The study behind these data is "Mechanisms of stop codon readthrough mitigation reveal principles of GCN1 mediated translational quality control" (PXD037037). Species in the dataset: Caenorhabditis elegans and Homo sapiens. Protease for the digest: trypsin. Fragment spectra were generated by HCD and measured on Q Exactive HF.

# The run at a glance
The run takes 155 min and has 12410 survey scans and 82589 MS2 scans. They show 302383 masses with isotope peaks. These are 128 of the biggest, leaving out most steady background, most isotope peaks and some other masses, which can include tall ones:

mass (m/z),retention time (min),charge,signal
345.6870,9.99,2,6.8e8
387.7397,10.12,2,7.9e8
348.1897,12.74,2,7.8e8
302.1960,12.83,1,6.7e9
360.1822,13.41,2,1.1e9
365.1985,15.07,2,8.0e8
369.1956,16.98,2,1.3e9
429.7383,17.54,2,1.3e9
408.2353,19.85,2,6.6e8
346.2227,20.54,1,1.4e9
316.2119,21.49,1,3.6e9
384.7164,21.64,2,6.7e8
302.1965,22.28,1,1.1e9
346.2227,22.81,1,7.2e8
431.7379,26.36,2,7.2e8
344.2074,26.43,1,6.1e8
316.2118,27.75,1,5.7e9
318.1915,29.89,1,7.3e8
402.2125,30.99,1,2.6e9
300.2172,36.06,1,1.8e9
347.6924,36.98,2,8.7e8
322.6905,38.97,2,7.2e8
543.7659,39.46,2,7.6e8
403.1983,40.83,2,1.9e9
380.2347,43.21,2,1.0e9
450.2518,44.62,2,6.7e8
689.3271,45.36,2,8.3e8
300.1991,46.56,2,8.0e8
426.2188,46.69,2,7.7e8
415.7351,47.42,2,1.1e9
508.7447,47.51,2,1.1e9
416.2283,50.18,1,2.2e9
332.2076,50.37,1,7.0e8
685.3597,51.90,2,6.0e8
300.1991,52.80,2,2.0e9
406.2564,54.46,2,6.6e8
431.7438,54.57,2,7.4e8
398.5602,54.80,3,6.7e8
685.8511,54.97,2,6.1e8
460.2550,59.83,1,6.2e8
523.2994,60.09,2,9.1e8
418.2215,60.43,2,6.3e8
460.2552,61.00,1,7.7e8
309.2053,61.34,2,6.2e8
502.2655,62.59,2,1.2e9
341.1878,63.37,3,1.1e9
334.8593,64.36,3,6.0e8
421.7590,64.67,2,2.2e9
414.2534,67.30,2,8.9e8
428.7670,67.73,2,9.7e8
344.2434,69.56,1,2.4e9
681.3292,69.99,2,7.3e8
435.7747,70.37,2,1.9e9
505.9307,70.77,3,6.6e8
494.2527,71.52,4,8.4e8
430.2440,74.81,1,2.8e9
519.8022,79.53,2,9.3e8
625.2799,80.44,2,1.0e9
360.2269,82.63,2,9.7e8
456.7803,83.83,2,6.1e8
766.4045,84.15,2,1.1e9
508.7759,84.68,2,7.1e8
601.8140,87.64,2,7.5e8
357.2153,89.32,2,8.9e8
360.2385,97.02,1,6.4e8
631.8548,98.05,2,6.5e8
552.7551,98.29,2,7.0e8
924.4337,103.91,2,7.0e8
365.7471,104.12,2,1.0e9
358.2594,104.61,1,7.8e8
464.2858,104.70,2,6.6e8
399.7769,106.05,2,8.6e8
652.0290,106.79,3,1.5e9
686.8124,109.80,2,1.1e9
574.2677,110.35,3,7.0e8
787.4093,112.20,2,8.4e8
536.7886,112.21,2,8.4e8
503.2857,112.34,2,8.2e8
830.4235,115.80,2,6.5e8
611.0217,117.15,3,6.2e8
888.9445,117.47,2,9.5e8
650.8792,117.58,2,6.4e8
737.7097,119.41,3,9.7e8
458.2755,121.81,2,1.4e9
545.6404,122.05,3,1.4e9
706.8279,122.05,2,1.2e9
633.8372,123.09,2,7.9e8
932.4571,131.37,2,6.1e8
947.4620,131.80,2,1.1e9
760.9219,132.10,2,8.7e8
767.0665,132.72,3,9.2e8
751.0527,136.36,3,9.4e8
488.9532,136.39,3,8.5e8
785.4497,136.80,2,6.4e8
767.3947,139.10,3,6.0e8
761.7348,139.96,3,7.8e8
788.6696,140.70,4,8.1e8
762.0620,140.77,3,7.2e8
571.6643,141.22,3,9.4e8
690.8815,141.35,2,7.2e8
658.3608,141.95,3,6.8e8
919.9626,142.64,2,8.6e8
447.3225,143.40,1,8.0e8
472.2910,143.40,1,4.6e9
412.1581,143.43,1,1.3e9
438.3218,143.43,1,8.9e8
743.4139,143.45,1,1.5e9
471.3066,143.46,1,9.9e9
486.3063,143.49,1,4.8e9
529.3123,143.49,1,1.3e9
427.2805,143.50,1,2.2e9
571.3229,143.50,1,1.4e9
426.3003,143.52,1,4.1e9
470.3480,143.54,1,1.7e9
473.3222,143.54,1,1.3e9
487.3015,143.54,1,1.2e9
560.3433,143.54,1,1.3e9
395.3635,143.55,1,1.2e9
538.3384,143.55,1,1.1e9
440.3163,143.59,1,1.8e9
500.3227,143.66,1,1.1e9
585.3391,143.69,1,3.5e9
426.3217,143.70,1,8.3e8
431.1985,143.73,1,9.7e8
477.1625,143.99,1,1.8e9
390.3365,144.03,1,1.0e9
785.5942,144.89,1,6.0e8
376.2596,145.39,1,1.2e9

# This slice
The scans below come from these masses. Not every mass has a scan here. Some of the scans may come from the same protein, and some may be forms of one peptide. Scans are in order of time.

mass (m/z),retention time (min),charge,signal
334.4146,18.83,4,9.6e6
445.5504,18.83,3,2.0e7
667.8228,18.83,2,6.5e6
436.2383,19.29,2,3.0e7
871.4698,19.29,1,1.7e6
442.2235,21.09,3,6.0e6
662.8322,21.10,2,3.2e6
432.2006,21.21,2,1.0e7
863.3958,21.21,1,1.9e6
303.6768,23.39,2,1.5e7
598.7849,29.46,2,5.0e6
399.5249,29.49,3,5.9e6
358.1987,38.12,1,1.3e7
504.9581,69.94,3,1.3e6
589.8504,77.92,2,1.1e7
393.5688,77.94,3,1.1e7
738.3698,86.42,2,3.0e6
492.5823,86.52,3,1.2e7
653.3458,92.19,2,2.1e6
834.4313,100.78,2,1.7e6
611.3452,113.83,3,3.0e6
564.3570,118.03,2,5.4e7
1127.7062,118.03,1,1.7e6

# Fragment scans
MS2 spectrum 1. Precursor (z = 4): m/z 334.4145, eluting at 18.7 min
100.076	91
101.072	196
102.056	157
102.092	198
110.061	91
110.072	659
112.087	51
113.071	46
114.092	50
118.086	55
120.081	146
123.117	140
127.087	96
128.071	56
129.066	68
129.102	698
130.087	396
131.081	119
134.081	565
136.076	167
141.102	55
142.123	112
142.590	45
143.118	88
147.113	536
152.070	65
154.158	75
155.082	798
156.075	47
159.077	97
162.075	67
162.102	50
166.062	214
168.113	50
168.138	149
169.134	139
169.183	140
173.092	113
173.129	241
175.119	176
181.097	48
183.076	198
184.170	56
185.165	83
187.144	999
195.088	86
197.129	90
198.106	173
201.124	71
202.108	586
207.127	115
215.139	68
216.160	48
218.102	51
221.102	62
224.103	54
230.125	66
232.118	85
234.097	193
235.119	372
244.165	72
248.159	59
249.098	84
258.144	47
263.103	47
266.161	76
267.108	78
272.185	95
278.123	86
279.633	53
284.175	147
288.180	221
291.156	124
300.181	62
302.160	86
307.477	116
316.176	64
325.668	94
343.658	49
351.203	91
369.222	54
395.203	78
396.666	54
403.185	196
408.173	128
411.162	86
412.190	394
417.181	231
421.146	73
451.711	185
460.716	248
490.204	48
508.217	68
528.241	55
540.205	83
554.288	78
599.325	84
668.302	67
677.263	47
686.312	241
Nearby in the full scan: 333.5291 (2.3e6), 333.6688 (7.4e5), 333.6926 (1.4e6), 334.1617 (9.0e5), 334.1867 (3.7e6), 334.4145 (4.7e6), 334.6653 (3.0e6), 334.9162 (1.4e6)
What each peak is:
102.06 → a1
110.07 → imm. H
129.10 → y1-H2O
130.09 → y1-NH3
142.59 → y2++
147.11 → y1
173.09 → a2
183.08 → b2-H2O
198.11 → y3-H2O++
266.16 → y2-H2O
284.18 → y2
307.48 → y8+++
343.66 → y6++
395.20 → y3-H2O
403.19 → y7-H2O++
411.16 → HGTD internal
412.19 → y7++
451.71 → y8-H2O++
460.72 → y8++
508.22 → PHGTD internal
528.24 → y4
668.30 → y6-H2O
686.31 → y6
Assignment: EATIPHGTDEHK
Estimated confidence: 99%
Protein: Protein F37C4.5 (CELE_ZK1055.7, O76449)

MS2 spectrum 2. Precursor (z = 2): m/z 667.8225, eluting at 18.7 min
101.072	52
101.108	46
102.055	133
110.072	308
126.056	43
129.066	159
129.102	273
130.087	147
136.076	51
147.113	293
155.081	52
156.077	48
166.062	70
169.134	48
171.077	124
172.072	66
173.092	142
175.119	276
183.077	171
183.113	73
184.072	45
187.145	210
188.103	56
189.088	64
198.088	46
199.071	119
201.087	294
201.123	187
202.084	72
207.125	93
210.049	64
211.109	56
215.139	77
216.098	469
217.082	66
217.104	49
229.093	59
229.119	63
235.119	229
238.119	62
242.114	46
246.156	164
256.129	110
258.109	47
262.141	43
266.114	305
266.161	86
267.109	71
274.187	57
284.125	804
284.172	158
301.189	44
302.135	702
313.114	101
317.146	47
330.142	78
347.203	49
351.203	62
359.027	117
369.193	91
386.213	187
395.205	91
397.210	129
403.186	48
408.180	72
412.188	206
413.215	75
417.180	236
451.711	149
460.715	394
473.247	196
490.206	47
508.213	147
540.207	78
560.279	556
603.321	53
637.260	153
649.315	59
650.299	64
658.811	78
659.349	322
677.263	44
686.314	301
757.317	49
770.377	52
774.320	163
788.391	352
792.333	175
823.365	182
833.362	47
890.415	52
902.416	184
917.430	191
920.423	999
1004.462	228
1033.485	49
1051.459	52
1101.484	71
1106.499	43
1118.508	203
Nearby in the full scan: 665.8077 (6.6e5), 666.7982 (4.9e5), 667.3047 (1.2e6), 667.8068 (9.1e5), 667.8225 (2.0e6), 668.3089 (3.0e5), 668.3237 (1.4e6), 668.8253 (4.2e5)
Same neutral mass as scan 1, at another charge and at about the same time. Recurring here: scan 1's y1, y2, y6, y7++ and y8++.
What each peak is:
101.11 → imm. K
102.06 → a1
110.07 → imm. H
129.10 → y1-H2O
130.09 → y1-NH3
147.11 → y1
173.09 → a2
183.08 → b2-H2O
187.15 → TI-CO internal
189.09 → TD-CO internal
199.07 → TD-H2O internal
201.09 → b2
207.13 → PH-CO internal
215.14 → TI internal
217.08 → TD internal
235.12 → PH internal
266.16 → y2-H2O
267.11 → EH internal
284.13 → b3-H2O
284.17 → y2
302.14 → b3
395.21 → y3-H2O
397.21 → b4-H2O
403.19 → y7-H2O++
412.19 → y7++
413.22 → y3
451.71 → y8-H2O++
460.72 → y8++
508.21 → PHGTD internal
637.26 → PHGTDE internal
658.81 → precursor-H2O++
686.31 → y6
823.37 → y7
902.42 → y8-H2O
920.42 → y8
Assignment: EATIPHGTDEHK
Estimated confidence: 99%
Protein: Protein F37C4.5 (CELE_ZK1055.7, O76449)
Probable co-eluting peptide: TNNSEEVSSPNR (2+, m/z 667.30): y1 175.12, b2 216.10, b3 330.14, y3 386.21, y4 473.25, y5 560.28, y6 659.35, y7 788.39, y8 917.43, y9 1004.46, y10 1118.51

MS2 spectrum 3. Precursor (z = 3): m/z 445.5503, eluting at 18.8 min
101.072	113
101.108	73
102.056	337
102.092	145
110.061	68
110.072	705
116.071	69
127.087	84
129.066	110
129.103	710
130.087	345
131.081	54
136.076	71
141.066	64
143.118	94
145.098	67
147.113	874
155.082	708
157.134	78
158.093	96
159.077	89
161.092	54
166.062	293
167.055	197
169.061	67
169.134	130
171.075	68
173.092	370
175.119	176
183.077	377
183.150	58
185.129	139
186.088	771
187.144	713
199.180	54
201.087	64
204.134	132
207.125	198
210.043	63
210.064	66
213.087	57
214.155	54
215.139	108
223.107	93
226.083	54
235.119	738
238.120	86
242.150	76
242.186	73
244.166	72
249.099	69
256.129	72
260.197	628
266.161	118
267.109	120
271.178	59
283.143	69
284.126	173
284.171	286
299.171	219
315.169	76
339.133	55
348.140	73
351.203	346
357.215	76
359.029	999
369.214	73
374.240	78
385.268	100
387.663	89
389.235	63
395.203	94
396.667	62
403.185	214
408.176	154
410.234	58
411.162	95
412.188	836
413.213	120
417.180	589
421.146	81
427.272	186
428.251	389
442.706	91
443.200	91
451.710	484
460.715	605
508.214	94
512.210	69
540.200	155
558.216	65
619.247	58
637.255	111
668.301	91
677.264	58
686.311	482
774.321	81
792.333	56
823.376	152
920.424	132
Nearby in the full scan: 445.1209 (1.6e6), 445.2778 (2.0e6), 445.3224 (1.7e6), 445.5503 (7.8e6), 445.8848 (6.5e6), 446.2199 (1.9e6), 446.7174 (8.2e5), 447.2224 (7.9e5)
Same neutral mass as scan 1, at another charge and at about the same time. The peaks in common include scan 1's y1, y2, y6, y7++ and y8++.
What each peak is:
101.11 → imm. K
102.06 → a1
110.07 → imm. H
129.10 → y1-H2O
130.09 → y1-NH3
147.11 → y1
173.09 → a2
183.08 → b2-H2O
201.09 → b2
266.16 → y2-H2O
284.13 → b3-H2O
284.17 → y2
395.20 → y3-H2O
403.19 → y7-H2O++
411.16 → HGTD internal
412.19 → y7++
413.21 → y3
451.71 → y8-H2O++
460.72 → y8++
508.21 → PHGTD internal
637.26 → PHGTDE internal
668.30 → y6-H2O
686.31 → y6
823.38 → y7
920.42 → y8
Assignment: EATIPHGTDEHK
Estimated confidence: 99%
Protein: Protein F37C4.5 (CELE_ZK1055.7, O76449)

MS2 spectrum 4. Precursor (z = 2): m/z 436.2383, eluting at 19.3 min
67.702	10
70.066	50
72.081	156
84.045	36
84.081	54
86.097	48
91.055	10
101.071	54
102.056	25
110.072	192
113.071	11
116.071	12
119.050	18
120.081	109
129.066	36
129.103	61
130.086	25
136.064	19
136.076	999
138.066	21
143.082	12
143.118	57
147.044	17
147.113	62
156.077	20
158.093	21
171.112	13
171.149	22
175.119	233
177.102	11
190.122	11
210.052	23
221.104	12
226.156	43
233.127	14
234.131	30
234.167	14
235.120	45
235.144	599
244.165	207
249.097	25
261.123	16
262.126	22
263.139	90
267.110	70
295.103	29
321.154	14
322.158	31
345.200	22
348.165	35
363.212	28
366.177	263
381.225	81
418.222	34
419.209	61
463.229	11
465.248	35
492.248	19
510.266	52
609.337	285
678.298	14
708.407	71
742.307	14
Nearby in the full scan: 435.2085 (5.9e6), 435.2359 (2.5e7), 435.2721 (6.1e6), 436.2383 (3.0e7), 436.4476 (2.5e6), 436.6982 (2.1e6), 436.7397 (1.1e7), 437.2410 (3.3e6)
What each peak is:
70.07 → imm. P
72.08 → imm. V
84.05 → imm. E-H2O
84.08 → imm. K-NH3
102.06 → imm. E
110.07 → imm. H
129.10 → y1-H2O
130.09 → y1-NH3
136.08 → imm. Y
147.11 → y1
226.16 → y2-H2O
235.12 → HP internal
235.14 → a2
244.17 → y2
249.10 → EH-H2O internal
263.14 → b2
267.11 → EH internal
348.17 → VEH-H2O internal
363.21 → y3-H2O
366.18 → VEH internal
381.23 → y3
463.23 → VEHP internal
465.25 → VVEH internal
510.27 → y4
609.34 → y5
708.41 → y6
Assignment: YVVEHPK
Estimated confidence: 99%
Protein: Protein F37C4.5 (CELE_ZK1055.7, O76449)

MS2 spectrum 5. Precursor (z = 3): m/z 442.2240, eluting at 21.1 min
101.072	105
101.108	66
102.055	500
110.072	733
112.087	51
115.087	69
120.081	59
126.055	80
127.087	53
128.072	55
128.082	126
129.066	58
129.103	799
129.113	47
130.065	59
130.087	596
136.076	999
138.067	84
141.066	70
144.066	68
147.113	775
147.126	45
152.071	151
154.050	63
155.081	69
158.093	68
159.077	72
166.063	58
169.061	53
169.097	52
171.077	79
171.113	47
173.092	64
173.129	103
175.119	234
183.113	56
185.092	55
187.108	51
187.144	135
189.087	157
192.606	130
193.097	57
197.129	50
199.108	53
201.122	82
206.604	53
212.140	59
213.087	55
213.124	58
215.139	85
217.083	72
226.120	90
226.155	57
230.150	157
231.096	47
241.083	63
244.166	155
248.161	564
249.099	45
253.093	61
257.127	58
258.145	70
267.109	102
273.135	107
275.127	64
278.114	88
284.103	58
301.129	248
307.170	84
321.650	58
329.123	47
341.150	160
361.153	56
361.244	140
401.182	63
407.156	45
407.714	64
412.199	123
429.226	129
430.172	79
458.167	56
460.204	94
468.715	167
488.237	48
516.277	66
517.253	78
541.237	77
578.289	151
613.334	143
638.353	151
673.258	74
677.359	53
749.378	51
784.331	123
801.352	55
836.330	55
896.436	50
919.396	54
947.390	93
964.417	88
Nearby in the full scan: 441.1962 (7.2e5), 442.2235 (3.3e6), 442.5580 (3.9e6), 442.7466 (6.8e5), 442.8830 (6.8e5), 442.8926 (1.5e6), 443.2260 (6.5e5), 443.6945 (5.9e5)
What each peak is:
101.11 → a1
102.06 → imm. E
110.07 → imm. H
129.10 → y1-H2O
130.09 → y1-NH3
136.08 → imm. Y
147.11 → y1
187.14 → IT-CO internal
197.13 → IT-H2O internal
206.60 → b3-NH3++
215.14 → IT internal
230.15 → y2-H2O
248.16 → y2
249.10 → HE-H2O internal
267.11 → HE internal
273.14 → YH-CO internal
278.11 → GGY internal
301.13 → YH internal
361.24 → y3
401.18 → b7++
407.16 → EGGY internal
412.20 → b3-NH3
429.23 → b3
430.17 → YHE internal
517.25 → y9++
541.24 → b4-NH3
638.35 → y6
749.38 → y7-H2O
784.33 → b7-NH3
801.35 → b7
896.44 → y8
947.39 → b8-NH3
964.42 → b8
Assignment: KYHEEGGYITK
Estimated confidence: 99%
Protein: Protein F37C4.5 (CELE_ZK1055.7, O76449)

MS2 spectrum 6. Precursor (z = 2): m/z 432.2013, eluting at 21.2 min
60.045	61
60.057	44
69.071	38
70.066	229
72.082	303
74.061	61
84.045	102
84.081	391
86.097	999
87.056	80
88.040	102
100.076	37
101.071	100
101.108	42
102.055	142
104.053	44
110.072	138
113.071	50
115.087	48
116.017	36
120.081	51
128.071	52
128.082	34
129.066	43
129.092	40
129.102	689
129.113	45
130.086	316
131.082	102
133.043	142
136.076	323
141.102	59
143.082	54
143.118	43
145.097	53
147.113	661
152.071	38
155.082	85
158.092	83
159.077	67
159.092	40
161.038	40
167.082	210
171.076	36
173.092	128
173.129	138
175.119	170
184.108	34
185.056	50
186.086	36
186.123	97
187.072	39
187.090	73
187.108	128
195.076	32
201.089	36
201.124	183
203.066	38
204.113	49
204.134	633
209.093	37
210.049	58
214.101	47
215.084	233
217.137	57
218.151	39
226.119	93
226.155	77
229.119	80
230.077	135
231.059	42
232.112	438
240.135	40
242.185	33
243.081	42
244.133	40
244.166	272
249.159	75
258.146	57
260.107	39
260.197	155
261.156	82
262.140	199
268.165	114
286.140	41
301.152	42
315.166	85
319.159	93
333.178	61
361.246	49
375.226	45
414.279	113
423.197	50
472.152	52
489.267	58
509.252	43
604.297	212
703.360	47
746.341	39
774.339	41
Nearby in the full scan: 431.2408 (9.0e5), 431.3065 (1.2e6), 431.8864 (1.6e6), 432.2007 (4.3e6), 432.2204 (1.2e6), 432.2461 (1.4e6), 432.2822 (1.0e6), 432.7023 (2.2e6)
What each peak is:
72.08 → imm. V
84.08 → imm. K-NH3
86.10 → imm. L/I
87.06 → imm. N
88.04 → imm. D
101.11 → imm. K
129.10 → y1-H2O
130.09 → y1-NH3
133.04 → a1
147.11 → y1
232.11 → a2
244.13 → y2-H2O
260.11 → b2
262.14 → y2
375.23 → y3
423.20 → precursor-H2O++
472.15 → b4-NH3
489.27 → y4
604.30 → y5
703.36 → y6
Assignment: C[+57.0215]VDNLDK
Estimated confidence: 99%
Protein: Protein F37C4.5 (CELE_ZK1055.7, O76449)

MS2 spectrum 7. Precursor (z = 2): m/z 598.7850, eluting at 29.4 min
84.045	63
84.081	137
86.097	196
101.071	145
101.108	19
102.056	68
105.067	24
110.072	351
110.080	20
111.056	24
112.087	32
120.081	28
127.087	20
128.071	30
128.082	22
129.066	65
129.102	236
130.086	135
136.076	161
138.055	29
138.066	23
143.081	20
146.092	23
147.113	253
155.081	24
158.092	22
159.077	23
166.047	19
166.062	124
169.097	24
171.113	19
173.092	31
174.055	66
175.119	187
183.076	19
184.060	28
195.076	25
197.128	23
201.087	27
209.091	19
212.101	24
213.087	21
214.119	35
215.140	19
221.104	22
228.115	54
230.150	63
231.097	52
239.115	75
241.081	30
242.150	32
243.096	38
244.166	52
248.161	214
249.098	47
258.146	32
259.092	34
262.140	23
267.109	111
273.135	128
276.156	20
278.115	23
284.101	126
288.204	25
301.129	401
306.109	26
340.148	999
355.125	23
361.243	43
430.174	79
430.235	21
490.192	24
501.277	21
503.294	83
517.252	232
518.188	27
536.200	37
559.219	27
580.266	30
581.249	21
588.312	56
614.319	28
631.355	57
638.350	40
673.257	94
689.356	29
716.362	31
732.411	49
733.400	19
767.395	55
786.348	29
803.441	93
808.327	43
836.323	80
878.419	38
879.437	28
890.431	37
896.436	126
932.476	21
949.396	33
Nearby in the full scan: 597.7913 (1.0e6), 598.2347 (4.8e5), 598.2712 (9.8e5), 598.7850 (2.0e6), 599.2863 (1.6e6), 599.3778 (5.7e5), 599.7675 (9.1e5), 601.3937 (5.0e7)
Against scan 5, this peptide measures about 128.09 Da lighter. Recurring here: scan 5's y1, y2, y3, y6, y8 and y9++. Shifted by that mass: that scan's b3 to 301.13 (b2 here), b7 to 673.26 (b6 here), b8 to 836.32 (b7 here).
What each peak is:
84.05 → imm. E-H2O
84.08 → imm. K-NH3
86.10 → imm. L/I
101.11 → imm. K
102.06 → imm. E
110.07 → imm. H
129.10 → y1-H2O
130.09 → y1-NH3
136.08 → imm. Y
147.11 → y1
230.15 → y2-H2O
248.16 → y2
273.14 → a2
278.12 → GGY internal
301.13 → b2
361.24 → y3
430.17 → b3
517.25 → y9++
559.22 → b4
638.35 → y6
673.26 → b6
767.40 → y7
808.33 → a7
836.32 → b7
878.42 → y8-H2O
896.44 → y8
Assignment: YHEEGGYITK
Estimated confidence: 99%
Protein: Protein F37C4.5 (CELE_ZK1055.7, O76449)

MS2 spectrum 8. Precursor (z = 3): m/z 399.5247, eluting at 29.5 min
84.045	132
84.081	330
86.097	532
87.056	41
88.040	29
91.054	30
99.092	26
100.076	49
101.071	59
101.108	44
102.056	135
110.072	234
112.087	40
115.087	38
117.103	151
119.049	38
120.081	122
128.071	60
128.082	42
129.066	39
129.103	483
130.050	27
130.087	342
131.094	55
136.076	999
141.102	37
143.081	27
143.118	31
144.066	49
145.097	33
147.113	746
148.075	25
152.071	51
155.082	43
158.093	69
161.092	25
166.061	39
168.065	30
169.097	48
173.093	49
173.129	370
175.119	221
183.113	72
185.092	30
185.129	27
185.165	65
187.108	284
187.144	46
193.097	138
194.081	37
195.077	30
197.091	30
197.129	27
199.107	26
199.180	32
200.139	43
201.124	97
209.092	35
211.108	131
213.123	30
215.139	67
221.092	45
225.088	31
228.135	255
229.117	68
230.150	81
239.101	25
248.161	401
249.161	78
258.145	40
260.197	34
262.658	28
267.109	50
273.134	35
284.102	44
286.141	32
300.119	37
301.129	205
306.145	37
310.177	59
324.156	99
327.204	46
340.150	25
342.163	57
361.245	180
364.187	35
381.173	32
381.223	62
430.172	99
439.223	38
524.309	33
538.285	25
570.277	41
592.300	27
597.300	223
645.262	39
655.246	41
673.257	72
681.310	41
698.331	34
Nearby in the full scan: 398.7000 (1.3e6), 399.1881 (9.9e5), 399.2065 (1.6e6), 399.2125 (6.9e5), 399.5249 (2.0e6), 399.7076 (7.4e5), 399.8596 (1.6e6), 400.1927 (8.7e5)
Same neutral mass as scan 7, at another charge and at about the same time. The peaks in common include scan 7's b2, b3, b6, y1, y2 and y3.
What each peak is:
84.05 → imm. E-H2O
84.08 → imm. K-NH3
86.10 → imm. L/I
101.11 → imm. K
102.06 → imm. E
110.07 → imm. H
129.10 → y1-H2O
130.09 → y1-NH3
136.08 → imm. Y
147.11 → y1
187.14 → IT-CO internal
193.10 → GY-CO internal
197.13 → IT-H2O internal
215.14 → IT internal
221.09 → GY internal
230.15 → y2-H2O
248.16 → y2
262.66 → y4++
267.11 → HE internal
273.13 → a2
301.13 → b2
361.25 → y3
430.17 → b3
524.31 → y4
645.26 → a6
655.25 → b6-H2O
673.26 → b6
Assignment: YHEEGGYITK
Estimated confidence: 99%
Protein: Protein F37C4.5 (CELE_ZK1055.7, O76449)

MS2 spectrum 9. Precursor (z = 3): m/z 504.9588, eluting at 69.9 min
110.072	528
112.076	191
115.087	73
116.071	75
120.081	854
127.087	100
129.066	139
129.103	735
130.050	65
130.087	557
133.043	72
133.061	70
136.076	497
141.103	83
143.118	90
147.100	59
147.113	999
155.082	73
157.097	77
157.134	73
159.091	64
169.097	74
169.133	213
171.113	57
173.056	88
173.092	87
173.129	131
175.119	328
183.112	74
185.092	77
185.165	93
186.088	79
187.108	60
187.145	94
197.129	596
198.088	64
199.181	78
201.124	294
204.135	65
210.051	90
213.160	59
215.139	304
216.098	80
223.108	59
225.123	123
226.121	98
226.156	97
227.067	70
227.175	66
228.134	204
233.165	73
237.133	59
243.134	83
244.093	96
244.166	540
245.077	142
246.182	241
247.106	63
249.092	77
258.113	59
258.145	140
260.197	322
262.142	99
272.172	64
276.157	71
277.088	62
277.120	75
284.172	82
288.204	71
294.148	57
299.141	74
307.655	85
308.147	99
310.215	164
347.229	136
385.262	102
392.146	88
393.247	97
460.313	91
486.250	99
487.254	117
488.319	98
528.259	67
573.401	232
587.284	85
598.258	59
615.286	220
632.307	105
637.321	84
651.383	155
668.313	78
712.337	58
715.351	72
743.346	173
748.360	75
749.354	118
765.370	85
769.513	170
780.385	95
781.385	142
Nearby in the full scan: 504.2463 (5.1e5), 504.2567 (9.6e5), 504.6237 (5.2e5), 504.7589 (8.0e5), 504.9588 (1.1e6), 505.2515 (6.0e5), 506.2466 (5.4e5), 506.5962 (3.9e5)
What each peak is:
129.10 → y1-H2O
130.09 → y1-NH3
147.11 → y1
198.09 → b2-H2O
216.10 → b2
246.18 → y2
299.14 → b5-H2O++
308.15 → b5++
310.22 → PVL internal
347.23 → y3
385.26 → y7++
460.31 → y4
486.25 → b4
573.40 → y5
598.26 → b5-NH3
615.29 → b5
715.35 → a6
743.35 → b6
769.51 → y7
Assignment: NTRNEQPVLLTVK picked at isotope +1
Estimated confidence: 99%
Protein: Protein F37C4.5 (CELE_ZK1055.7, O76449)

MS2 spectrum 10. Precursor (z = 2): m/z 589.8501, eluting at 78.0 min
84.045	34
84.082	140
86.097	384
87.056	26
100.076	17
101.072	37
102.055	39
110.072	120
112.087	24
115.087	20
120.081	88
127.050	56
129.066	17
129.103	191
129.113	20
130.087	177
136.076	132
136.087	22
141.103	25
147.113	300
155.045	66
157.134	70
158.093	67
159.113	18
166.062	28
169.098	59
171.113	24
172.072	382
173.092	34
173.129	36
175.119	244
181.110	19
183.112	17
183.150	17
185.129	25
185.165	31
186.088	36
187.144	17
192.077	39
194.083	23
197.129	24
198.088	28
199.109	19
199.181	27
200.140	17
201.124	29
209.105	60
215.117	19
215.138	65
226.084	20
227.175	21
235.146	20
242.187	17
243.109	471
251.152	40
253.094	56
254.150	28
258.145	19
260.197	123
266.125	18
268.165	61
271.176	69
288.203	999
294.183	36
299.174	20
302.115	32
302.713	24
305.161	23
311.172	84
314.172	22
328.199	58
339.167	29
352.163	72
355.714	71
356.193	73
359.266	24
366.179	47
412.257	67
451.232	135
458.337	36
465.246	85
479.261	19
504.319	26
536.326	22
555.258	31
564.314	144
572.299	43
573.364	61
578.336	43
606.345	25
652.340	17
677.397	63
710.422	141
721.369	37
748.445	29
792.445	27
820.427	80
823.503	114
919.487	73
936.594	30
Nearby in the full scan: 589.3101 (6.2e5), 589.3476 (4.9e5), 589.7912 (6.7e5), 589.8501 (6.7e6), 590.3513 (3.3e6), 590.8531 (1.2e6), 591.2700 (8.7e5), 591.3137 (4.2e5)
What each peak is:
84.08 → imm. K-NH3
86.10 → imm. L/I
87.06 → imm. N
110.07 → imm. H
129.10 → y1-H2O
130.09 → y1-NH3
147.11 → y1
155.05 → b2-NH3
157.13 → AI-CO internal
158.09 → NA-CO internal
172.07 → b2
185.13 → AI internal
186.09 → NA internal
199.18 → II-CO internal
215.12 → a3
226.08 → b3-NH3
227.18 → II internal
242.19 → y2-H2O
243.11 → b3
251.15 → IH internal
253.09 → HD internal
260.20 → y2
299.17 → NAI internal
314.17 → DVV internal
328.20 → a4
339.17 → b4-NH3
352.16 → HDV internal
355.71 → y6++
356.19 → b4
359.27 → y3
366.18 → IHD internal
412.26 → y7++
451.23 → HDVV internal
458.34 → y4
465.25 → IHDV internal
479.26 → IIHD internal
504.32 → y9++
573.36 → y5
606.35 → b6
710.42 → y6
721.37 → b7
820.43 → b8
823.50 → y7
919.49 → b9
936.59 → y8
Assignment: GNAIIHDVVIK
Estimated confidence: 99%
Protein: Protein F37C4.5 (CELE_ZK1055.7, O76449)

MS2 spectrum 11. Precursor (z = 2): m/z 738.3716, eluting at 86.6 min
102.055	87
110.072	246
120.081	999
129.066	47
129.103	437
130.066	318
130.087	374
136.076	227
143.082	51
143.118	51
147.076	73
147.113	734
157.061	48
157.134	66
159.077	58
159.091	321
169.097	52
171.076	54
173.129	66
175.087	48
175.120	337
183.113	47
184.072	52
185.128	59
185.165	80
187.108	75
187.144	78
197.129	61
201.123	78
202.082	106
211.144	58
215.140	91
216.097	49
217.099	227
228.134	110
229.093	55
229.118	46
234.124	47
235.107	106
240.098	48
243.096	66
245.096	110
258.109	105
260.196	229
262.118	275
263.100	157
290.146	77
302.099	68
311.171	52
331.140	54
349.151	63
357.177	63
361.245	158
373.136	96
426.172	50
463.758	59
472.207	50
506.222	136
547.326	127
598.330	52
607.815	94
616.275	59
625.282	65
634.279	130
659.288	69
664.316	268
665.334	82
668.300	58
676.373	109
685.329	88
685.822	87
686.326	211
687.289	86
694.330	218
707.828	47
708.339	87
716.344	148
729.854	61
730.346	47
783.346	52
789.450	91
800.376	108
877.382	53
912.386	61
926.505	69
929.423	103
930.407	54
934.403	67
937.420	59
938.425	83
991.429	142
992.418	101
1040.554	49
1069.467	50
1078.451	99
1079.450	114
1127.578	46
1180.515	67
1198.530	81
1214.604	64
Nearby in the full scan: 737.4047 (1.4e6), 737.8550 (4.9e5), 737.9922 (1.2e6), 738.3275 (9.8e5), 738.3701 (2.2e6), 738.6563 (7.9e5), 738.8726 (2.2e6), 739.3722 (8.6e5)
What each peak is:
102.06 → imm. E
110.07 → imm. H
120.08 → imm. F
129.10 → y1-H2O
130.09 → y1-NH3
147.11 → y1
159.09 → imm. W
184.07 → NS-H2O internal
187.14 → TI-CO internal
197.13 → TI-H2O internal
202.08 → NS internal
215.14 → TI internal
234.12 → a2
245.10 → b2-NH3
260.20 → y2
262.12 → b2
331.14 → b3-H2O
349.15 → b3
361.25 → y3
426.17 → SSNH internal
463.76 → y7++
547.33 → y4
607.82 → y10++
659.29 → a6
676.37 → y5
687.29 → b6
729.85 → precursor-NH3++
783.35 → b7-NH3
789.45 → y6
800.38 → b7
912.39 → b8-NH3
926.51 → y7
929.42 → b8
1040.55 → y8
1127.58 → y9
1198.53 → b10-H2O
1214.60 → y10
Assignment: FNSSNHLEWTIK
Estimated confidence: 99%
Protein: Protein F37C4.5 (CELE_ZK1055.7, O76449)
Probable co-eluting peptide: FDEGAVVNNSTSGGGWQSEDR (3+, m/z 737.99): y1 175.12, b2 263.10, y2 290.15, y4 506.22, y5 634.28, y7 877.38, y8 934.40, y9 991.43, y10 1078.45

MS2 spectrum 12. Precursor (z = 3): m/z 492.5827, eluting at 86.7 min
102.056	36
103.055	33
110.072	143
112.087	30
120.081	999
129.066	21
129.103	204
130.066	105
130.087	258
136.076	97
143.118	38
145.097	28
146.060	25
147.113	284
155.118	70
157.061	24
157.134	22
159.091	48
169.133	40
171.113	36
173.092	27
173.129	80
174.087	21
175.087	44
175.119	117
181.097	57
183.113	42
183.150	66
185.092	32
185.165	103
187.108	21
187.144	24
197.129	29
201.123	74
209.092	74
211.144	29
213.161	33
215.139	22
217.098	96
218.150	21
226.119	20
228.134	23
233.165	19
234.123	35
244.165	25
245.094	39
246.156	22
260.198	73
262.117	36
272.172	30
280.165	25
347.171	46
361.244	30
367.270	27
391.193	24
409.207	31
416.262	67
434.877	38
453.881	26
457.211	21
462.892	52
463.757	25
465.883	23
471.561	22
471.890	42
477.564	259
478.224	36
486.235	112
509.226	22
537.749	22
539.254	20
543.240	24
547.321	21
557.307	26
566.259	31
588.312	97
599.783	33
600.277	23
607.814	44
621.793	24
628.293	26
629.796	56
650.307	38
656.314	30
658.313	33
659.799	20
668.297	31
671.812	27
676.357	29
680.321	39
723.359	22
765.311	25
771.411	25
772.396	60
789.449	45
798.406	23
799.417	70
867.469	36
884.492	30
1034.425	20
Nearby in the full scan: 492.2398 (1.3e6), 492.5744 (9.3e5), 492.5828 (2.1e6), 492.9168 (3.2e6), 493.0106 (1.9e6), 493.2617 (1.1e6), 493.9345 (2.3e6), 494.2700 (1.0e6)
Same neutral mass as scan 11, in a different charge state and at about the same time. Shared peaks include that scan's y1, y2, y3, y4, y5, y6, y7++ and y10++.
What each peak is:
102.06 → imm. E
110.07 → imm. H
120.08 → imm. F
129.10 → y1-H2O
130.09 → y1-NH3
147.11 → y1
159.09 → imm. W
234.12 → a2
245.09 → b2-NH3
260.20 → y2
262.12 → b2
361.24 → y3
463.76 → y7++
547.32 → y4
607.81 → y10++
656.31 → b11-H2O++
676.36 → y5
789.45 → y6
Assignment: FNSSNHLEWTIK
Estimated confidence: 99%
Protein: Protein F37C4.5 (CELE_ZK1055.7, O76449)

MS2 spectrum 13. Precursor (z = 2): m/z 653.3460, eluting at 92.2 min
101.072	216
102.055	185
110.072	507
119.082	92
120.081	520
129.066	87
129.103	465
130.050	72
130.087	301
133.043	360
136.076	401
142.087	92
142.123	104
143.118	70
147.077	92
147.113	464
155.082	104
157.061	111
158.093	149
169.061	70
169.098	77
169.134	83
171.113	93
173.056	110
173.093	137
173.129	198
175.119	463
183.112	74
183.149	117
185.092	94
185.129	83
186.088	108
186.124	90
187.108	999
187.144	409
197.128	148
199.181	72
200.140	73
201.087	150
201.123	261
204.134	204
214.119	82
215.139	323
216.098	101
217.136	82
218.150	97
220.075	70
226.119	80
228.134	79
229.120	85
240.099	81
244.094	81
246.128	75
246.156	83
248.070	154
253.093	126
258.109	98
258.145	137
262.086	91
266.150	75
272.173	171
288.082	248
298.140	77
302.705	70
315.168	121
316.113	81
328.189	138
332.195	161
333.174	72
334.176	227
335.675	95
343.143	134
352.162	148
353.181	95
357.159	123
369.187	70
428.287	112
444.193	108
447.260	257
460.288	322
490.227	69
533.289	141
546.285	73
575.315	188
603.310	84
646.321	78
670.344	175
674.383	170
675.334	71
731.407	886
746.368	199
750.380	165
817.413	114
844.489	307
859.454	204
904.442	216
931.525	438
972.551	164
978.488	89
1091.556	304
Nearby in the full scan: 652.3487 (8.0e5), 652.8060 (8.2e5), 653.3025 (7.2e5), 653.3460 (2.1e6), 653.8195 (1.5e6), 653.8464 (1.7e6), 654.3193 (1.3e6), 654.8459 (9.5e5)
What each peak is:
133.04 → imm. C(cam)
158.09 → y1-NH3
175.12 → y1
187.14 → a2
197.13 → b2-H2O
215.14 → b2
258.15 → SLG internal
357.16 → b3-H2O
444.19 → b4-H2O
460.29 → y4
546.29 → y10++
575.32 → y5
674.38 → y6
731.41 → y7
844.49 → y8
931.53 → y9
1091.56 → y10
Assignment: LTC[+57.0215]SLGVDTAIR
Estimated confidence: 99%
Protein: Protein F37C4.5 (CELE_ZK1055.7, O76449)
Probable co-eluting peptide: AEQDLFIDEAR (2+, m/z 653.82): b2 201.09, y2 246.16, y4 490.23, y5 603.31, y6 750.38, b7 817.41, y8 978.49

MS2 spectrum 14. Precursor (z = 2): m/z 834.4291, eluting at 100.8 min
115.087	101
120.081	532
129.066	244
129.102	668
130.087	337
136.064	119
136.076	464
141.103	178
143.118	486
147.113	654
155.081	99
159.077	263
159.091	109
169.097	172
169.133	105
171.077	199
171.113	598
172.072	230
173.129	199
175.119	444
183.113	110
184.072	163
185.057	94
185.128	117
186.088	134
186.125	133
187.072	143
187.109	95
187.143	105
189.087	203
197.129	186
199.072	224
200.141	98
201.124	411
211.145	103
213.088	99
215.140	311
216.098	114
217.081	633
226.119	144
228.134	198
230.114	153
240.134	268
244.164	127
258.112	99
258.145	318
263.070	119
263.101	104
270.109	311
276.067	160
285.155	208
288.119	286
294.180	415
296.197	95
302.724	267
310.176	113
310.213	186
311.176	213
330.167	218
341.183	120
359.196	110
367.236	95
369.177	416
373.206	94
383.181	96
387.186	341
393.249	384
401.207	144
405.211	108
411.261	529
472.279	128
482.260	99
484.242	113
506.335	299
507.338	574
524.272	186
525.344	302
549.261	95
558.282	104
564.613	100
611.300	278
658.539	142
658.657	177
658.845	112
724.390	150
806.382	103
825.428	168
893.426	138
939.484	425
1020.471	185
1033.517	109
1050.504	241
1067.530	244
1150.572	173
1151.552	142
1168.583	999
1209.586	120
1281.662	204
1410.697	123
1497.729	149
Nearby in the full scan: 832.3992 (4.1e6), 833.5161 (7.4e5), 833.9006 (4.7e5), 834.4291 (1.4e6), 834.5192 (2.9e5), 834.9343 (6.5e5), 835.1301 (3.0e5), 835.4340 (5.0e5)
What each peak is:
120.08 → imm. F
129.10 → y1-H2O
130.09 → y1-NH3
143.12 → a2
147.11 → y1
171.11 → b2
240.13 → b3-H2O
258.15 → b3
270.11 → ASE-H2O internal
288.12 → ASE internal
294.18 → y2
330.17 → SEI internal
369.18 → b4-H2O
387.19 → b4
405.21 → y3-H2O
482.26 → b5-H2O
524.27 → y4
611.30 → y5
724.39 → y6
825.43 → y7
939.48 → y8
1050.50 → y9-NH3
1067.53 → y9
1150.57 → y10-H2O
1151.55 → y10-NH3
1168.58 → y10
1281.66 → y11
1410.70 → y12
1497.73 → y13
Assignment: VASEITQNTLSTEFK
Estimated confidence: 99%
Protein: Protein F37C4.5 (CELE_ZK1055.7, O76449)

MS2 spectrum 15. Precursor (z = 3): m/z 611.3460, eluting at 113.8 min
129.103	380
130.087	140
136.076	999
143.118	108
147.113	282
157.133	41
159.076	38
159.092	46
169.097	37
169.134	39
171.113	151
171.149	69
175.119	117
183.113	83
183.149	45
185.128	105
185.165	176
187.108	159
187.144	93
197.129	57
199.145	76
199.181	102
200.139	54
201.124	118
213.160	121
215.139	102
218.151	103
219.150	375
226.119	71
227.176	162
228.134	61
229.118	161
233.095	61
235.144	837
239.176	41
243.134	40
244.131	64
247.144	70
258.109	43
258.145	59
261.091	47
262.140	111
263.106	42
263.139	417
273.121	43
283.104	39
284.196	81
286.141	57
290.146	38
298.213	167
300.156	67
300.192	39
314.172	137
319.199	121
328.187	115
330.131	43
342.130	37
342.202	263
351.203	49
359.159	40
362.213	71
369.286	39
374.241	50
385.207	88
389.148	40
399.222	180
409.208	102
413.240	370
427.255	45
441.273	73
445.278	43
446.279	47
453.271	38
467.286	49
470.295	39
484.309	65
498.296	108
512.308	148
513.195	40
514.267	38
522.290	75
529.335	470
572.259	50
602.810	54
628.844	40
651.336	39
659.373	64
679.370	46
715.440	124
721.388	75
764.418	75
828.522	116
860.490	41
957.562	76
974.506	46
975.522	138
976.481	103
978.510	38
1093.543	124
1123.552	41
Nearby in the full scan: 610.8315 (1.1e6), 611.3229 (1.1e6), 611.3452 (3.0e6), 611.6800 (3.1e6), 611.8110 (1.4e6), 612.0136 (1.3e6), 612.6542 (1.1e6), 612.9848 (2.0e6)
What each peak is:
129.10 → y1-H2O
130.09 → y1-NH3
136.08 → imm. Y
147.11 → y1
200.14 → y2-H2O
201.12 → y2-NH3
218.15 → y2
235.14 → a2
263.14 → b2
273.12 → TGN internal
319.20 → y3
362.21 → b3
498.30 → K[+58.0055]PLT internal
512.31 → y5-NH3
529.34 → y5
628.84 → y11++
679.37 → y12++
715.44 → y6
828.52 → y7
957.56 → y8
Assignment: YVVLTGNQELK[+58.0055]PLTAK
Estimated confidence: 75%
Protein: Aquaporin-9 (aqp-2, Q17571), if the peptide is right

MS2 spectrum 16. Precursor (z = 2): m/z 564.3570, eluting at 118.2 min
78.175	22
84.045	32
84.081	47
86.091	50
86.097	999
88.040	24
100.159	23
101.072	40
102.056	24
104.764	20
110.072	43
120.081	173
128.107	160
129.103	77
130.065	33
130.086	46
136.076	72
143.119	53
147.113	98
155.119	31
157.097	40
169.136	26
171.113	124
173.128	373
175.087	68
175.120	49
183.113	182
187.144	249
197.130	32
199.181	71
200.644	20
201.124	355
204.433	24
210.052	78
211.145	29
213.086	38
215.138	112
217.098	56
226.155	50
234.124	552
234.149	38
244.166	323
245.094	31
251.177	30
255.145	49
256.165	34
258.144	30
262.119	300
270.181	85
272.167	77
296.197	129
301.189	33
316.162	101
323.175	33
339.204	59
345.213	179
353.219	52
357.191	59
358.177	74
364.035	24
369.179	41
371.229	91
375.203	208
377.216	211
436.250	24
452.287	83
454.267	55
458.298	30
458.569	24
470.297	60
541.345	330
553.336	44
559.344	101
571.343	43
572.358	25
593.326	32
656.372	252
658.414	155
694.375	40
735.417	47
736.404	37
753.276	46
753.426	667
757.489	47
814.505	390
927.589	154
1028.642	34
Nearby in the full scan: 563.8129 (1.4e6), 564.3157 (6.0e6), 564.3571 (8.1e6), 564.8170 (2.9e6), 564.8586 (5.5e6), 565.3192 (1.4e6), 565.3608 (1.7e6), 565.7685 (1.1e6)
What each peak is:
84.08 → imm. K-NH3
86.10 → imm. L/I
129.10 → y1-H2O
130.09 → y1-NH3
143.12 → IG-CO internal
147.11 → y1
157.10 → GV internal
171.11 → IG internal
173.13 → a2
183.11 → b2-H2O
187.14 → TI-CO internal
197.13 → TI-H2O internal
201.12 → b2
215.14 → TI internal
226.16 → y2-H2O
244.17 → y2
256.17 → GVV internal
270.18 → IGV internal
296.20 → b3-H2O
345.21 → y3
353.22 → b4-H2O
371.23 → b4
452.29 → b5-H2O
458.30 → y4
470.30 → b5
559.34 → y5
658.41 → y6
757.49 → y7
814.51 → y8
927.59 → y9
1028.64 → y10
Assignment: VTIGVVTLTPK
Estimated confidence: 99%
Protein: Protein F37C4.5 (CELE_ZK1055.7, O76449)

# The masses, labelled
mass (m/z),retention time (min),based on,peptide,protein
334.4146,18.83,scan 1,EATIPHGTDEHK,Protein F37C4.5 (O76449)
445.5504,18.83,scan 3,EATIPHGTDEHK,Protein F37C4.5 (O76449)
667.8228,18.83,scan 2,EATIPHGTDEHK,Protein F37C4.5 (O76449)
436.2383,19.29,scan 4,YVVEHPK,Protein F37C4.5 (O76449)
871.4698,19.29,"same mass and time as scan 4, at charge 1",YVVEHPK,Protein F37C4.5 (O76449)
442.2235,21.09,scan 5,KYHEEGGYITK,Protein F37C4.5 (O76449)
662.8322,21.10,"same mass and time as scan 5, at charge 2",KYHEEGGYITK,Protein F37C4.5 (O76449)
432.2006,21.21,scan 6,C[+57.0215]VDNLDK,Protein F37C4.5 (O76449)
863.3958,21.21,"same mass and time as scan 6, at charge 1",C[+57.0215]VDNLDK,Protein F37C4.5 (O76449)
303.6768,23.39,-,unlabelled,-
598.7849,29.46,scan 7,YHEEGGYITK,Protein F37C4.5 (O76449)
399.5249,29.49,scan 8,YHEEGGYITK,Protein F37C4.5 (O76449)
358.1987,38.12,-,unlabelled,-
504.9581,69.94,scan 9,NTRNEQPVLLTVK picked at isotope +1,Protein F37C4.5 (O76449)
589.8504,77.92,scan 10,GNAIIHDVVIK,Protein F37C4.5 (O76449)
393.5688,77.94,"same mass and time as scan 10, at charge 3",GNAIIHDVVIK,Protein F37C4.5 (O76449)
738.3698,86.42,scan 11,FNSSNHLEWTIK,Protein F37C4.5 (O76449)
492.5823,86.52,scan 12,FNSSNHLEWTIK,Protein F37C4.5 (O76449)
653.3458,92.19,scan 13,LTC[+57.0215]SLGVDTAIR,Protein F37C4.5 (O76449)
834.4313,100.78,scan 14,VASEITQNTLSTEFK,Protein F37C4.5 (O76449)
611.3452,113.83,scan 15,YVVLTGNQELK[+58.0055]PLTAK (uncertain),"aqp-2, if the peptide is right"
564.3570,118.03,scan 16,VTIGVVTLTPK,Protein F37C4.5 (O76449)
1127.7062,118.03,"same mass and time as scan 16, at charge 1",VTIGVVTLTPK,Protein F37C4.5 (O76449)

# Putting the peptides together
- Scans 1, 2, 3, 4, 5, 6, 7, 8, 9, 10, 11, 12, 13, 14 and 16: 11 peptides of Protein F37C4.5 (CELE_ZK1055.7, O76449). These scans cover residues 64-74, 115-121, 337-351, 355-377, 432-443, 451-461, 475-487, 530-541 and 554-560 of its 570 residues.